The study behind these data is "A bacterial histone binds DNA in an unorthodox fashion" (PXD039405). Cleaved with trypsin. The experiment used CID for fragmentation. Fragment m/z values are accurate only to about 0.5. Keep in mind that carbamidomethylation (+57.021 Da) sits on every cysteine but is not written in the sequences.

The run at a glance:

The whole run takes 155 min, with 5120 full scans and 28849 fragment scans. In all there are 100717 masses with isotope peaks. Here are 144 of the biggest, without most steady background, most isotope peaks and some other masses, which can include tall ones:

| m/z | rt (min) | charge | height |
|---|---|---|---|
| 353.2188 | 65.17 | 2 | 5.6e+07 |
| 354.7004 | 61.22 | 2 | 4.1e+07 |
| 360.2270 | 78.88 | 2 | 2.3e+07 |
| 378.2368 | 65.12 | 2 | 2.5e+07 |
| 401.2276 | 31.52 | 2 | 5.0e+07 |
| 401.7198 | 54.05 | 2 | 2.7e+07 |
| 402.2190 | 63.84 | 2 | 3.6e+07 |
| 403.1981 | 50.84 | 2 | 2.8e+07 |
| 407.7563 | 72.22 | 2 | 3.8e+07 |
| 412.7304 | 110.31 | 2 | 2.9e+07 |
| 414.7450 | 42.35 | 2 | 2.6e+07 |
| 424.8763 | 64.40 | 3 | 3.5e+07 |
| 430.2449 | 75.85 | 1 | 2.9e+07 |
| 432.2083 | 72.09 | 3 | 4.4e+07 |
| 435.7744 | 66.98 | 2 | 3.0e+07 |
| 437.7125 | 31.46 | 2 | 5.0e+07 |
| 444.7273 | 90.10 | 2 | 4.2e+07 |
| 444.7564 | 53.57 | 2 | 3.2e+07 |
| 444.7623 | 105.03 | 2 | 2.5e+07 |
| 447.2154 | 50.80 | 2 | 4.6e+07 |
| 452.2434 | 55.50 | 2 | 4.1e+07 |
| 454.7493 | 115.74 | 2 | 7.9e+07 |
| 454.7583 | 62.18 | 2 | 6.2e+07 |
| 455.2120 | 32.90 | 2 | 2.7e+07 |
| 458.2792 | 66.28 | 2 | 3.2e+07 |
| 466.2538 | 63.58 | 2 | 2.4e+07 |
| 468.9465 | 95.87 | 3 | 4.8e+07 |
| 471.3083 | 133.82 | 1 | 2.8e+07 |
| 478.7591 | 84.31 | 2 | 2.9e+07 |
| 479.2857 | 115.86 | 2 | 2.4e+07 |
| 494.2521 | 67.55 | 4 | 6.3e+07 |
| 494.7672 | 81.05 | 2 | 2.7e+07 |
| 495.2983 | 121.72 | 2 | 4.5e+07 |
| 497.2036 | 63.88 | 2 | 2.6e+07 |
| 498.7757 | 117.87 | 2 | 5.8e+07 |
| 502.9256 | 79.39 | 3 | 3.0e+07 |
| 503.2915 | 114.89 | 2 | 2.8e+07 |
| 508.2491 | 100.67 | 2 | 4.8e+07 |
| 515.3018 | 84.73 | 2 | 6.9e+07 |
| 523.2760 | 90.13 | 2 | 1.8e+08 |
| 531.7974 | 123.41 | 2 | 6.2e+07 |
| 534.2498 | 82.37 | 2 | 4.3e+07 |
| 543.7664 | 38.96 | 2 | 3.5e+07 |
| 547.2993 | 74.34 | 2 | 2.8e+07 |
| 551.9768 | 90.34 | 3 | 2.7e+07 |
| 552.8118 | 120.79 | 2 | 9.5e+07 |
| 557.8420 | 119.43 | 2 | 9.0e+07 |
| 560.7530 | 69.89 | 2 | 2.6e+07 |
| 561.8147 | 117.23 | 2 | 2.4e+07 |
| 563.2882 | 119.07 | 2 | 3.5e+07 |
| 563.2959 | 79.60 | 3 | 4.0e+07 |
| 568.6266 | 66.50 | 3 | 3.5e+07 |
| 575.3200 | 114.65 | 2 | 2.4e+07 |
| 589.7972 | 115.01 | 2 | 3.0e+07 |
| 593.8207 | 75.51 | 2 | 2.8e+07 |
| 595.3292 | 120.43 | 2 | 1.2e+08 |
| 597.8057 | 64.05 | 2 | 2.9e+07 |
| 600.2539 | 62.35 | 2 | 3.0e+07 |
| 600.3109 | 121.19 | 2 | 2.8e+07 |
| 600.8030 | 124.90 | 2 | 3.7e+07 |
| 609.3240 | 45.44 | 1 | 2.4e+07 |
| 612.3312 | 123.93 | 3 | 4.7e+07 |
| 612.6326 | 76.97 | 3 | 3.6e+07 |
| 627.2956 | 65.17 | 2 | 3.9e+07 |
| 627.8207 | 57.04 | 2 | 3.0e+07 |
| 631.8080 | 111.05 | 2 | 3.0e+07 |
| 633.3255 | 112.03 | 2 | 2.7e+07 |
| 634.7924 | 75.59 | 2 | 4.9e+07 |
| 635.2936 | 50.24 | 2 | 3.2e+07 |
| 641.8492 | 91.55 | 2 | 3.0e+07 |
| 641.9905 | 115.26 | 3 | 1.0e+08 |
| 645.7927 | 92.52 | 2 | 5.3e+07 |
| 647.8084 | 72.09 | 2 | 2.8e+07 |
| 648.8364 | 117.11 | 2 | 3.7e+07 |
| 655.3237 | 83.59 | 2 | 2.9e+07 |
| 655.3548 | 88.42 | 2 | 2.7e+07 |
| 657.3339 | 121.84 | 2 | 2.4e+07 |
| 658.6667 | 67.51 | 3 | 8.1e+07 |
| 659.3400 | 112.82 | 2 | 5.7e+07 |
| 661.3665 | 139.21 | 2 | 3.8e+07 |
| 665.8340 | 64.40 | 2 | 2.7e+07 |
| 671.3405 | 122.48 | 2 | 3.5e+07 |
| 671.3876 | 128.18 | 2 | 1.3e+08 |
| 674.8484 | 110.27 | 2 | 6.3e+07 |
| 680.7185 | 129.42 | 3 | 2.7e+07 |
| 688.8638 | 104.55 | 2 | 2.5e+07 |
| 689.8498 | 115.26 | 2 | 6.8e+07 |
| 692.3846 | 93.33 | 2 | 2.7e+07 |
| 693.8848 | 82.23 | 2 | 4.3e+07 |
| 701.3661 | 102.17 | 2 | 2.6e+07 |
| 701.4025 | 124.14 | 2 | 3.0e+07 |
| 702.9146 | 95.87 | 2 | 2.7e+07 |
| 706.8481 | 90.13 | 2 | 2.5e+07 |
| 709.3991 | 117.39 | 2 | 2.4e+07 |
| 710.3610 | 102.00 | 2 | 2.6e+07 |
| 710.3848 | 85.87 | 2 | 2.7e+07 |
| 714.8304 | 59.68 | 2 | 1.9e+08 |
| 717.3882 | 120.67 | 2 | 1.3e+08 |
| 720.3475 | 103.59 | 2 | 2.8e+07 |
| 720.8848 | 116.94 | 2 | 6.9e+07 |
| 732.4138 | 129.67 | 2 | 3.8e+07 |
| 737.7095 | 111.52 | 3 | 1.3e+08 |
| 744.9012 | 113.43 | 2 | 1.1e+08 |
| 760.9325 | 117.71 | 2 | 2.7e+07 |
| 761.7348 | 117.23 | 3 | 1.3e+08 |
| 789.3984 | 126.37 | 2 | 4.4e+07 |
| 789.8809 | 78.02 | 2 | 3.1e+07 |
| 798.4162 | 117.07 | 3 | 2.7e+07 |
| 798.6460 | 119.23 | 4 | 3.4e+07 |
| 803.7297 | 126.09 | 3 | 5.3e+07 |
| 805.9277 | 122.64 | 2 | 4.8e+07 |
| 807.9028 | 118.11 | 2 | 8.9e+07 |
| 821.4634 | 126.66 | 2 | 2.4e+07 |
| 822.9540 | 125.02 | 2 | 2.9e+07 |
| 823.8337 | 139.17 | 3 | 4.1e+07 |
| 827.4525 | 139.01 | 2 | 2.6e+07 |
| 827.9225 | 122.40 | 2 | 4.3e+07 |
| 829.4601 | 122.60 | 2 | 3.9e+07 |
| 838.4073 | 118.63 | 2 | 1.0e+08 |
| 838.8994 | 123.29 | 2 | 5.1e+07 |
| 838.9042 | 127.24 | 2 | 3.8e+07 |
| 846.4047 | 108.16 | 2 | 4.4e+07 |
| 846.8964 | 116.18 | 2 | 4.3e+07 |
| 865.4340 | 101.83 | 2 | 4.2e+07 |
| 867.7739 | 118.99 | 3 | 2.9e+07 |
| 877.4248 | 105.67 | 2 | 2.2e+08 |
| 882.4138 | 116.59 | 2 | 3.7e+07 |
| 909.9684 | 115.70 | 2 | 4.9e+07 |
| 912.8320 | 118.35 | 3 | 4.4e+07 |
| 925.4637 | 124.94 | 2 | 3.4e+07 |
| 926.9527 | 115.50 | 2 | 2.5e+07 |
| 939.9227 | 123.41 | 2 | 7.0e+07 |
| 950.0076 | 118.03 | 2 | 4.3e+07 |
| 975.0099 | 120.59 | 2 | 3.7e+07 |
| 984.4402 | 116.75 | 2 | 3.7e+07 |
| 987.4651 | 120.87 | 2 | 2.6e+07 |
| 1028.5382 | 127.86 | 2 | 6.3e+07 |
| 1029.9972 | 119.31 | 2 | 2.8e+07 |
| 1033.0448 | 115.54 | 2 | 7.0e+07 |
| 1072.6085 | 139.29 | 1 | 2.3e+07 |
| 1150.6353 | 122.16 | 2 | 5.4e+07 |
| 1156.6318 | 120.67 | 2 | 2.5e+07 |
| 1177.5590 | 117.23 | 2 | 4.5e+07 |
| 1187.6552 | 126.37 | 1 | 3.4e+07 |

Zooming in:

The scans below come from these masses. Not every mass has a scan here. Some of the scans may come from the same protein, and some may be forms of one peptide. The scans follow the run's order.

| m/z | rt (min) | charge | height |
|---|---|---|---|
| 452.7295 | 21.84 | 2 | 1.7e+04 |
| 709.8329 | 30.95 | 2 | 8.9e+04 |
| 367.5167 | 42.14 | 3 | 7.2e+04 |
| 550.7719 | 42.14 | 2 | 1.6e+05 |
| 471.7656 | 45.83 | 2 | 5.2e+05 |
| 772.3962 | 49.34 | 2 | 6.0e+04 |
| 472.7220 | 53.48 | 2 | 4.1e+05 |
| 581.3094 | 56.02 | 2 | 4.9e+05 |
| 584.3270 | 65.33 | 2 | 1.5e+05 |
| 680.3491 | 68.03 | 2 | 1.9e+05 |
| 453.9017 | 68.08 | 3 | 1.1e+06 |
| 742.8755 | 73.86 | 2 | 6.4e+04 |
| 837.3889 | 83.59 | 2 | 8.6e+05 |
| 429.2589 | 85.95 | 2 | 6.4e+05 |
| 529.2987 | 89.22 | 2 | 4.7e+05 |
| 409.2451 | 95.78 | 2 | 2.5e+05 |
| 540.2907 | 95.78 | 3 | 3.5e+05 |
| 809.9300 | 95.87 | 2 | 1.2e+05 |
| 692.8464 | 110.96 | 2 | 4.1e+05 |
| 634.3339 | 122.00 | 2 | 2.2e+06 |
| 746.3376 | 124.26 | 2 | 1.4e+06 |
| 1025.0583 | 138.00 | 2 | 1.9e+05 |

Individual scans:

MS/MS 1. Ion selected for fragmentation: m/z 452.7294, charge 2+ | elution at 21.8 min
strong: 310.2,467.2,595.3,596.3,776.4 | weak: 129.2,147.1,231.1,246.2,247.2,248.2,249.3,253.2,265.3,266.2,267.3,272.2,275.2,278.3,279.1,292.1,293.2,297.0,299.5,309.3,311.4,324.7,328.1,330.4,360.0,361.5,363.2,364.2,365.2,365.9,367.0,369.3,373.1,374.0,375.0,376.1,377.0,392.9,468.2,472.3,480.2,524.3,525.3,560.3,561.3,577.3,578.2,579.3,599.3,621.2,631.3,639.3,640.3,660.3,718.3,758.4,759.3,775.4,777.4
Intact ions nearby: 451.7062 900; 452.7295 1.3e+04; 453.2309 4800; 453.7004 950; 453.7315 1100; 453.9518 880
Assignments: 147.1 y1, 310.2 y2, 524.3 y4, 639.3 y5, 776.4 y6, 266.2 b2, 595.3 b5, 129.2 y1-H2O, 292.1 y2-H2O, 249.3 b2-NH3, 363.2 b3-H2O, 364.2 b3-NH3, 577.3 b5-H2O, 578.2 b5-NH3, 579.3 b5-NH3 13C, 596.3 b5 13C, 640.3 y5 13C, 777.4 y6 13C
Matches: {"KHDVDYK": 0.99}

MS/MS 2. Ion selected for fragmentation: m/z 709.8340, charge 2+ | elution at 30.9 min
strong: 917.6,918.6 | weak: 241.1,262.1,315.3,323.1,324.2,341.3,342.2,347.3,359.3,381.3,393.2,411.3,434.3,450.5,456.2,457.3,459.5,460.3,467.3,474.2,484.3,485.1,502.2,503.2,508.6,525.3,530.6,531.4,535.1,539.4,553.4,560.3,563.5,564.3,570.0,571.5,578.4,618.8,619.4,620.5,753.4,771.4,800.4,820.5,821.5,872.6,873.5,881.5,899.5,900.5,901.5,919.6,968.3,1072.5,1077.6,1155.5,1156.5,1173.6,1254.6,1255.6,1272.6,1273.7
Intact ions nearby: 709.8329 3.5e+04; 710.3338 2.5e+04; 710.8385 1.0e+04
Assignments: nothing assigned
Matches: none found

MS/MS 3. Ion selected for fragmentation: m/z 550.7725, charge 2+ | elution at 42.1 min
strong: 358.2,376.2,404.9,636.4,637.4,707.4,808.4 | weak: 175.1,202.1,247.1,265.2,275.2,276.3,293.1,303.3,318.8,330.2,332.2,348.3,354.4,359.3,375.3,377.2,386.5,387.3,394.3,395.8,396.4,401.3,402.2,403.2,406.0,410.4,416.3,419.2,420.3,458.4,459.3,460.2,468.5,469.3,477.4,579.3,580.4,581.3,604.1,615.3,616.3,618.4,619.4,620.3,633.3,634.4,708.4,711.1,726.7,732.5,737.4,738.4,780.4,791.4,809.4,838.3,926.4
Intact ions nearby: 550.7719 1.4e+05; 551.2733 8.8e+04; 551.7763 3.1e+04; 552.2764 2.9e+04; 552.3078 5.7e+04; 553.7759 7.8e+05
Assignments: 175.1 y1, 303.3 y2, 579.3 y4, 636.4 y5, 318.8 y5++, 707.4 y6, 354.4 y6++, 808.4 y7, 404.9 y7++, 293.1 b2, 394.3 b3, 926.4 b8, 618.4 y5-H2O, 791.4 y7-NH3, 395.8 y7-H2O++, 275.2 b2-H2O, 376.2 b3-H2O, 633.3 b6-H2O, 265.2 a2, 377.2 b3-H2O 13C, 580.4 y4 13C, 634.4 b6-H2O 13C, 637.4 y5 13C, 708.4 y6 13C, 809.4 y7 13C
Matches: {"EYTAGEFKR": 0.90}

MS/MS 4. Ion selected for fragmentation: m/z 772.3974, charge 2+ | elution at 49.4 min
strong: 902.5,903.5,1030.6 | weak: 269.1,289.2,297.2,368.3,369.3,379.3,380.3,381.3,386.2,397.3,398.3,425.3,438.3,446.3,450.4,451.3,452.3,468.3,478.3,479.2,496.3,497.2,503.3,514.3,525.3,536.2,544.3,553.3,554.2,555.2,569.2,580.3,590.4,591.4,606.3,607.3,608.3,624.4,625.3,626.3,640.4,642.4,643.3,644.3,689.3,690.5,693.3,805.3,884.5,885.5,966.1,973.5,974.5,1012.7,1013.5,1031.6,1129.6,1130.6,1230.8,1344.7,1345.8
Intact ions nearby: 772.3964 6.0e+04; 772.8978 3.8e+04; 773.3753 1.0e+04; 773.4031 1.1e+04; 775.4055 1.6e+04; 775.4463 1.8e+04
Assignments: 289.2 y2, 503.3 y4, 590.4 y5, 902.5 y8, 973.5 y9, 1030.6 y10, 1129.6 y11, 644.3 y13++, 1344.7 y14, 514.3 b6, 642.4 b8, 884.5 y8-H2O, 885.5 y8-NH3, 297.2 b4-NH3, 397.3 b5-H2O, 398.3 b5-NH3, 496.3 b6-H2O, 553.3 b7-H2O, 554.2 b7-NH3, 624.4 b8-H2O, 555.2 b7-NH3 13C, 591.4 y5 13C, 643.3 b8 13C, 903.5 y8 13C, 974.5 y9 13C, 1031.6 y10 13C, 1130.6 y11 13C, 1345.8 y14 13C
Matches: {"QAGGTVGAPTNSTINR": 0.99}

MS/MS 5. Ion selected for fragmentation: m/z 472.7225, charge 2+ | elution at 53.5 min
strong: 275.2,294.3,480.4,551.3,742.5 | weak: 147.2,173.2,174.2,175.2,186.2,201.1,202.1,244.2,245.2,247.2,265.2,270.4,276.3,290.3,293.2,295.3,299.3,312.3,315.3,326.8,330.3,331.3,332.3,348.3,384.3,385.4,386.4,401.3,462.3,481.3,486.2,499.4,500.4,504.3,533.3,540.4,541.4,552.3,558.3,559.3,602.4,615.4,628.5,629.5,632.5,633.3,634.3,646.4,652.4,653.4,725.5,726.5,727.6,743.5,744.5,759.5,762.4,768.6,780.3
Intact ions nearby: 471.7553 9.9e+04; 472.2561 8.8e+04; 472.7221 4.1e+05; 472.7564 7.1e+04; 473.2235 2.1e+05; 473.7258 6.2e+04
Against scan 3, this peptide measures about 156.10 Da lighter. The peaks in common include scan 3's b2. Moved by the same mass, divided by the ion's charge: that scan's y2 to 147.2 (y1 here), y5 to 480.4 (y4 here), y6 to 551.3 (y5 here), y7 to 652.4 (y6 here), y7++ to 326.8 (y6++ here).
Assignments: 147.2 y1, 294.3 y2, 480.4 y4, 551.3 y5, 652.4 y6, 326.8 y6++, 293.2 b2, 533.3 y5-H2O, 275.2 b2-H2O, 504.3 b5-H2O, 633.3 b6-H2O, 780.3 b7-H2O, 265.2 a2, 481.3 y4 13C, 552.3 y5 13C, 653.4 y6 13C
Matches: {"EYTAGEFK": 0.95}

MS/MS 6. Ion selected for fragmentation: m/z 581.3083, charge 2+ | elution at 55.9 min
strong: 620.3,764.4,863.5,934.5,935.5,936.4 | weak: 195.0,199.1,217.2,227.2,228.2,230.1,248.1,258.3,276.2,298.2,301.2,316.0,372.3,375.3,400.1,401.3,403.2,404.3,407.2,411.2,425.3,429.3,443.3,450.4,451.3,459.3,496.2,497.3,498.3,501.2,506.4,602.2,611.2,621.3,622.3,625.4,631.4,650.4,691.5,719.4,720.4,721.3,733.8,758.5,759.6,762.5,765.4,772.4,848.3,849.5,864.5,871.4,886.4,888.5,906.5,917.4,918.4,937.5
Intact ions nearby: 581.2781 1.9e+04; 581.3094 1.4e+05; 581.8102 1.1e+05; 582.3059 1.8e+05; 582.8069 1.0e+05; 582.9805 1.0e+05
Assignments: 276.2 y2, 404.3 y3, 620.3 y5, 719.4 y6, 848.3 y7, 935.5 y8, 227.2 b2, 443.3 b4, 758.5 b7, 886.4 b8, 258.3 y2-H2O, 602.2 y5-H2O, 917.4 y8-H2O, 425.3 b4-H2O, 199.1 a2, 621.3 y5 13C, 720.4 y6 13C, 849.5 y7 13C, 936.4 y8 13C
Matches: {"ILSEVSEQTR": 0.99}

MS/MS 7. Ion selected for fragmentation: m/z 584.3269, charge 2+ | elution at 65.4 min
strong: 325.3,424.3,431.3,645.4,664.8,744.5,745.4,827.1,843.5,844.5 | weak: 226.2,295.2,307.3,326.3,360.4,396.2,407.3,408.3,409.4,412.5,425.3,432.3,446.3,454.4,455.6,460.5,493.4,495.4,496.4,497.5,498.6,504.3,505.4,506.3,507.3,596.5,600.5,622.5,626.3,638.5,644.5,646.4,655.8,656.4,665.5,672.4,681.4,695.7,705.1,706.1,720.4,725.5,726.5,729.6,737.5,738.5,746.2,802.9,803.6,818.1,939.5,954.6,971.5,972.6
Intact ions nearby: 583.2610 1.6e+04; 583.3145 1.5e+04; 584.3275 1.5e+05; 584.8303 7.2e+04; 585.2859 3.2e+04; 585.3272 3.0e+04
Assignments: 360.4 y3, 431.3 y4, 645.4 y6, 744.5 y7, 843.5 y8, 971.5 y9, 325.3 b3, 424.3 b4, 622.5 b6, 737.5 b7, 954.6 y9-NH3, 307.3 b3-H2O, 407.3 b4-NH3, 506.3 b5-NH3, 720.4 b7-NH3, 495.4 a5, 425.3 b4 13C, 432.3 y4 13C, 646.4 y6 13C, 738.5 b7 13C, 745.4 y7 13C, 844.5 y8 13C, 972.6 y9 13C
Matches: {"VPQVVVDAQGR": 0.99}

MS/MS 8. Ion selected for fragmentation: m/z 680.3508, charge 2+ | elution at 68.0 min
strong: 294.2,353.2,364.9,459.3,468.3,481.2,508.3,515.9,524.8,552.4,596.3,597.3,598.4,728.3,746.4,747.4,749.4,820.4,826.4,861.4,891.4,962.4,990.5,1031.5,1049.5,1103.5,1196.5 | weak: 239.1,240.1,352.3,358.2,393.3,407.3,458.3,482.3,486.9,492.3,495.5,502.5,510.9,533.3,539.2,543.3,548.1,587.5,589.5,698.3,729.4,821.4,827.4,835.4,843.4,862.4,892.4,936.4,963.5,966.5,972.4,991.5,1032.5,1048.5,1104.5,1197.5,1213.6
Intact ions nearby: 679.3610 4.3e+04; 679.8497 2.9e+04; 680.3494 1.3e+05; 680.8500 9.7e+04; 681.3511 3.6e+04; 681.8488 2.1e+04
Assignments: 294.2 y2, 407.3 y3, 508.3 y4, 746.4 y6, 861.4 y7, 990.5 y8, 1103.5 y9, 552.4 y9++, 1213.6 b10, 843.4 y7-H2O, 972.4 y8-H2O, 239.1 b2-H2O, 240.1 b2-NH3, 353.2 b3-NH3, 481.2 b4-H2O, 596.3 b5-H2O, 698.3 b6-NH3, 835.4 b7-NH3, 936.4 b8-NH3, 1048.5 b9-H2O, 1049.5 b9-NH3, 1196.5 b10-NH3, 597.3 b5-H2O 13C, 747.4 y6 13C, 862.4 y7 13C, 991.5 y8 13C, 1104.5 y9 13C, 1197.5 b10-NH3 13C
Matches: {"QQLEDTHTLFK": 0.99}

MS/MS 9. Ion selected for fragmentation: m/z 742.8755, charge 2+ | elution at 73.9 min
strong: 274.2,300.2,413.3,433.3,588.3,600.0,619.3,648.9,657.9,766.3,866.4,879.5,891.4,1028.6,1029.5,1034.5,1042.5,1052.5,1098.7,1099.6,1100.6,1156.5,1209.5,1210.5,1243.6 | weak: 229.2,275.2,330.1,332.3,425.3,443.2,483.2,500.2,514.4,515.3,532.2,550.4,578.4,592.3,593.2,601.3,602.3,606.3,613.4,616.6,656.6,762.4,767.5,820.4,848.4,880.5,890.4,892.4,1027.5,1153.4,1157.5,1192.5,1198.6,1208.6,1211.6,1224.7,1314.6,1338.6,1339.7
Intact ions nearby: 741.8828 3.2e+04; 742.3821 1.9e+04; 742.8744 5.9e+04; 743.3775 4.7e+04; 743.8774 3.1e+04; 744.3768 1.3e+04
Assignments: 433.3 y4, 532.2 y5, 619.3 y6, 766.3 y7, 879.5 y8, 1042.5 y9, 1099.6 y10, 550.4 y10++, 1156.5 y11, 1243.6 y12, 1314.6 y13, 657.9 y13++, 443.2 b6, 606.3 b7, 866.4 b9, 1052.5 b11, 1153.4 b12, 1224.7 b13, 1338.6 b14, 514.4 y5-H2O, 601.3 y6-H2O, 425.3 b6-H2O, 588.3 b7-H2O, 848.4 b9-H2O, 1034.5 b11-H2O, 767.5 y7 13C, 880.5 y8 13C, 1100.6 y10 13C, 1157.5 y11 13C, 1339.7 b14 13C
Matches: {"VAASGGYLM(+15.99)SVTANK": 0.99}

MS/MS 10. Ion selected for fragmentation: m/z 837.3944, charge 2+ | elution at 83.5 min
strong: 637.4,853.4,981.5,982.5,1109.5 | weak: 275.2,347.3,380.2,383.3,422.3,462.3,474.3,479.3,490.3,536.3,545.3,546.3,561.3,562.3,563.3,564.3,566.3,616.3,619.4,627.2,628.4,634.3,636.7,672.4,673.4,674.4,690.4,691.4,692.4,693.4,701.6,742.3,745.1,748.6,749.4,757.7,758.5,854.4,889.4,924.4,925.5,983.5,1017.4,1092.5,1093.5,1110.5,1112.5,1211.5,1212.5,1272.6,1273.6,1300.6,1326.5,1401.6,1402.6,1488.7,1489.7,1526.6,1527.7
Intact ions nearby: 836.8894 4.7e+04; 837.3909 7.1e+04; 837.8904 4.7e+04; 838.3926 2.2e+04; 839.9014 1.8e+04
Assignments: nothing assigned
Matches: none found

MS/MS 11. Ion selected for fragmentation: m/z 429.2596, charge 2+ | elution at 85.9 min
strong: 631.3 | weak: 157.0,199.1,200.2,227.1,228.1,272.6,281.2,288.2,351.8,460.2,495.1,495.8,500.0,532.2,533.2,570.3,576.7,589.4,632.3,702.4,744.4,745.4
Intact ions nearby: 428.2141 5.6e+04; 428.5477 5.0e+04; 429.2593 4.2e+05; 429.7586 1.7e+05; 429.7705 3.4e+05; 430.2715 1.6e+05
Assignments: 288.2 y2, 532.2 y4, 631.3 y5, 744.4 y6, 227.1 b2, 570.3 b5, 199.1 a2, 533.2 y4 13C, 632.3 y5 13C, 745.4 y6 13C
Matches: {"LLVDEIR": 0.99}

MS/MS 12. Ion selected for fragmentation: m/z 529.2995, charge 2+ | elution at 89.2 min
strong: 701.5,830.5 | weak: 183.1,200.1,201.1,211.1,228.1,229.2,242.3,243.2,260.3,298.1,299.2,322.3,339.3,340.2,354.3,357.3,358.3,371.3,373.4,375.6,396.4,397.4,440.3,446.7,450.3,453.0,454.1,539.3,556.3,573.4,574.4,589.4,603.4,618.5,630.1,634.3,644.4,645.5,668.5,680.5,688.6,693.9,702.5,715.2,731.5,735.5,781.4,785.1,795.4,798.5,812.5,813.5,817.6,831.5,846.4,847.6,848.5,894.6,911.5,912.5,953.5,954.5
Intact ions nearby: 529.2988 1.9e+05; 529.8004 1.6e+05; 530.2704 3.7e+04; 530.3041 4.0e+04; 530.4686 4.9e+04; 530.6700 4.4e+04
Assignments: 373.4 y3, 573.4 y5, 644.4 y6, 701.5 y7, 830.5 y8, 228.1 b2, 357.3 b3, 911.5 b9, 812.5 y8-H2O, 211.1 b2-NH3, 339.3 b3-H2O, 340.2 b3-NH3, 781.4 b8-NH3, 894.6 b9-NH3, 200.1 a2, 358.3 b3 13C, 574.4 y5 13C, 645.5 y6 13C, 702.5 y7 13C, 831.5 y8 13C, 912.5 b9 13C
Matches: {"NLEGAAELIK": 0.99}

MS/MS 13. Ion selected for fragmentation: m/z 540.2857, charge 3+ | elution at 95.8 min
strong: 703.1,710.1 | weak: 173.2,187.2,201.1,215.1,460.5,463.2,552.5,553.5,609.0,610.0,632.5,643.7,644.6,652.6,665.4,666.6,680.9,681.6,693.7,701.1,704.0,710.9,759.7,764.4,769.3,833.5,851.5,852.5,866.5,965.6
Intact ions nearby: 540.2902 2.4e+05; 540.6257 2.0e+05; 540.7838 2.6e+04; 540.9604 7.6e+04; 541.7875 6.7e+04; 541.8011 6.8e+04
Assignments: 610.0 y11++, 666.6 y12++, 710.1 y13++, 173.2 a2
Matches: {"TVSLLGEITDKGEEK": 0.90}

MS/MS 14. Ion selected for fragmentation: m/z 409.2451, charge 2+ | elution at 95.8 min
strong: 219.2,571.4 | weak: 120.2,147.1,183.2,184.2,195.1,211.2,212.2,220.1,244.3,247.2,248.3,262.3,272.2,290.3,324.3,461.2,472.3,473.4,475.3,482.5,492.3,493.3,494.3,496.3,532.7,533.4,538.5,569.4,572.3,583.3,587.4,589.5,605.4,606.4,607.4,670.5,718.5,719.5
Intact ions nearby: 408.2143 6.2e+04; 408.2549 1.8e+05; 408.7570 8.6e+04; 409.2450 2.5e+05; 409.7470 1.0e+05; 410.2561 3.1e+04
Assignments: 571.4 y5, 718.5 y6, 247.2 b2, 219.2 a2, 120.2 imm(F)
Matches: {"VFPEVVK": 0.75}

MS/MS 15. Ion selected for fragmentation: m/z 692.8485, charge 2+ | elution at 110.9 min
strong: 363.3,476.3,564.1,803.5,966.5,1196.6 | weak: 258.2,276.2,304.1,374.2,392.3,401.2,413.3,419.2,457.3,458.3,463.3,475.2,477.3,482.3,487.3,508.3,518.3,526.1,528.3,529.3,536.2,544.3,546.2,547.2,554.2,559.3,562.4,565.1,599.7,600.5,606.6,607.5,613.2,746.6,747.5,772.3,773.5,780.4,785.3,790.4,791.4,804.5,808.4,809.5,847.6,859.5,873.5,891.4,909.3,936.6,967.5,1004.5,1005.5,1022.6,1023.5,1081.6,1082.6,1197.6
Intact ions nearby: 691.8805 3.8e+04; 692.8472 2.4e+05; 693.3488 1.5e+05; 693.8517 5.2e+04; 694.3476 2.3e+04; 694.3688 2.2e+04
Assignments: 363.3 y3, 476.3 y4, 803.5 y7, 966.5 y8, 1081.6 y9, 1196.6 y10, 304.1 b3, 419.2 b4, 808.4 b7, 909.3 b8, 1022.6 b9, 258.2 y2-H2O, 458.3 y4-H2O, 559.3 y5-H2O, 401.2 b4-H2O, 564.1 b5-H2O, 790.4 b7-H2O, 891.4 b8-H2O, 1004.5 b9-H2O, 554.2 a5, 780.4 a7, 477.3 y4 13C, 565.1 b5-H2O 13C, 791.4 b7-H2O 13C, 804.5 y7 13C, 809.5 b7 13C, 967.5 y8 13C, 1005.5 b9-H2O 13C, 1023.5 b9 13C, 1082.6 y9 13C, 1197.6 y10 13C
Matches: {"TSDDYLLTLSEK": 0.99}

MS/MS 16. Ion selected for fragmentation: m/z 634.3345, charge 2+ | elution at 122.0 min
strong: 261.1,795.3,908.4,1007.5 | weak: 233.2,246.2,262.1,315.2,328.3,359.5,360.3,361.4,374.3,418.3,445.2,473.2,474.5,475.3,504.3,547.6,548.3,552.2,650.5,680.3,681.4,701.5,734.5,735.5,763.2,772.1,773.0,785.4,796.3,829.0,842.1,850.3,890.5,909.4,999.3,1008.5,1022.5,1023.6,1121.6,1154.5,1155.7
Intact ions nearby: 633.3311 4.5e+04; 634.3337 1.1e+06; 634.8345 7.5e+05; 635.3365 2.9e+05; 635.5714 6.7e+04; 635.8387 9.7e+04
Assignments: 246.2 y2, 418.3 y4, 680.3 y6, 795.3 y7, 908.4 y8, 1007.5 y9, 504.3 y9++, 1154.5 y10, 261.1 b2, 360.3 b3, 473.2 b4, 735.5 b6, 850.3 b7, 1022.5 b9, 1121.6 b10, 890.5 y8-H2O, 233.2 a2, 445.2 a4, 361.4 b3 13C, 681.4 y6 13C, 796.3 y7 13C, 909.4 y8 13C, 1008.5 y9 13C, 1023.6 b9 13C, 1155.7 y10 13C
Matches: {"IFVIDFDGDVK": 0.99}

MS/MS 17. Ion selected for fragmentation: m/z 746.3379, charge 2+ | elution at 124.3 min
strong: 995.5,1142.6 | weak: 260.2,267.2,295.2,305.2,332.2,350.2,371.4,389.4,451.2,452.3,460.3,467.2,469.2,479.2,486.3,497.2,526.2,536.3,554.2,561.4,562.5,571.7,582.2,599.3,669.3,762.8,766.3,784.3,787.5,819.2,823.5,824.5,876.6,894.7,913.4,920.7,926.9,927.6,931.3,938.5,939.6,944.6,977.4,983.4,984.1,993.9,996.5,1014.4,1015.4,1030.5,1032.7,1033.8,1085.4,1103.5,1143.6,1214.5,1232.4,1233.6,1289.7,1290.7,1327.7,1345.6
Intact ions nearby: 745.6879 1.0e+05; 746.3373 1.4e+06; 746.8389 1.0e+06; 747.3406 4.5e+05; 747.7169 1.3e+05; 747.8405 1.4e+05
Assignments: 260.2 y2, 389.4 y3, 460.3 y4, 561.4 y5, 823.5 y7, 938.5 y8, 995.5 y9, 1142.6 y10, 571.7 y10++, 1289.7 y11, 350.2 b3, 497.2 b4, 554.2 b5, 669.3 b6, 784.3 b7, 931.3 b8, 1103.5 b10, 1232.4 b11, 1345.6 b12, 977.4 y9-H2O, 332.2 b3-H2O, 536.3 b5-H2O, 766.3 b7-H2O, 1014.4 b9-H2O, 1214.5 b11-H2O, 469.2 a4, 562.5 y5 13C, 824.5 y7 13C, 939.6 y8 13C, 996.5 y9 13C, 1143.6 y10 13C, 1233.6 b11 13C, 1290.7 y11 13C
Matches: {"SDFFGDDFTAELK": 0.99}

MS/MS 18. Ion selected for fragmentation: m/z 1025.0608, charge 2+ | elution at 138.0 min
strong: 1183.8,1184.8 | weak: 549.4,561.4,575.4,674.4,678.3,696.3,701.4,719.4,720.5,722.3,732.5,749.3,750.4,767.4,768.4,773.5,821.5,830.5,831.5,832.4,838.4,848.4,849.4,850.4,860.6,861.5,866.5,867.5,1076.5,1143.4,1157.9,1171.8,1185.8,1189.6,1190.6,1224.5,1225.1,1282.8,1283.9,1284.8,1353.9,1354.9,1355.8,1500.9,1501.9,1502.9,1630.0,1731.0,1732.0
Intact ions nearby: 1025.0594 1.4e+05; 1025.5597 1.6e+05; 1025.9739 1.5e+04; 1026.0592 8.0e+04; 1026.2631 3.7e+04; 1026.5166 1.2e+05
Assignments: 561.4 y5, 674.4 y6, 773.5 y7, 860.6 y8, 1183.8 y11, 1282.8 y12, 1353.9 y13, 1500.9 y14, 767.4 b7, 866.5 b8, 1189.6 b11, 1731.0 b16, 749.3 b7-H2O, 848.4 b8-H2O, 838.4 a8, 768.4 b7 13C, 861.5 y8 13C, 867.5 b8 13C, 1184.8 y11 13C, 1190.6 b11 13C, 1283.9 y12 13C, 1354.9 y13 13C, 1501.9 y14 13C, 1732.0 b16 13C
Matches: {"FGSQEFAVPILSVIEISGR": 0.99}

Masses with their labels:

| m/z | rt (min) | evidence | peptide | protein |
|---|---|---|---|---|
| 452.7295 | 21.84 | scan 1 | KHDVDYK | sohB |
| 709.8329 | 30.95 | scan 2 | no label | - |
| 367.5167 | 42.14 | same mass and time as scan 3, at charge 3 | EYTAGEFKR | sohB |
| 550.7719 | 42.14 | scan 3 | EYTAGEFKR | sohB |
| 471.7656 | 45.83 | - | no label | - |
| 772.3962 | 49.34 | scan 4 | QAGGTVGAPTNSTINR | Cell wall surface anchor family protein (Q6MPY3) |
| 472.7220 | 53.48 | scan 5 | EYTAGEFK | sohB |
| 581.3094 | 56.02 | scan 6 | ILSEVSEQTR | cheW |
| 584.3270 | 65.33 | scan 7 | VPQVVVDAQGR | Cell wall surface anchor family protein (Q6MPY3) |
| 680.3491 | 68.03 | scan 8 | QQLEDTHTLFK | sohB |
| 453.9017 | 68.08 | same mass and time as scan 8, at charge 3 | QQLEDTHTLFK | sohB |
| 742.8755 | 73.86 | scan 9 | VAASGGYLM(+15.99)SVTANK | sohB |
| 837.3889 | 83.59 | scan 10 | no label | - |
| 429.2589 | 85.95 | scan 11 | LLVDEIR | sohB |
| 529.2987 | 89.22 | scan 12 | NLEGAAELIK | cheW |
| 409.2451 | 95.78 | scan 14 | VFPEVVK (uncertain) | Cell wall surface anchor family protein (Q6MPY3), if the peptide is right |
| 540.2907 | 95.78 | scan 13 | TVSLLGEITDKGEEK | sohB |
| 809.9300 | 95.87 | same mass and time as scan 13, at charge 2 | TVSLLGEITDKGEEK | sohB |
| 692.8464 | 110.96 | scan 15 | TSDDYLLTLSEK | sohB |
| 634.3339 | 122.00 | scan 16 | IFVIDFDGDVK | sohB |
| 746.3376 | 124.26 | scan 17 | SDFFGDDFTAELK | cheW |
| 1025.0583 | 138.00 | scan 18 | FGSQEFAVPILSVIEISGR | cheW |

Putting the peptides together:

- Scans 1, 3, 5, 8, 9, 11, 13, 15 and 16: 9 peptides of SohB protein, peptidase U7 family (sohB, Q6ML34). These scans cover residues 92-102, 164-178, 205-235, 238-248 and 278-296 of its 339 residues.
- Scans 4 and 7: 2 peptides of Cell wall surface anchor family protein (Bd0705, Q6MPY3). These scans cover residues 467-477 and 743-758 of its 1267 residues. Scan 14 may belong here too.
- Scans 6, 12, 17 and 18: 4 peptides of Chemotaxis protein (cheW, Q6MQA0). These scans cover residues 2-14, 40-49, 76-85 and 128-146 of its 254 residues.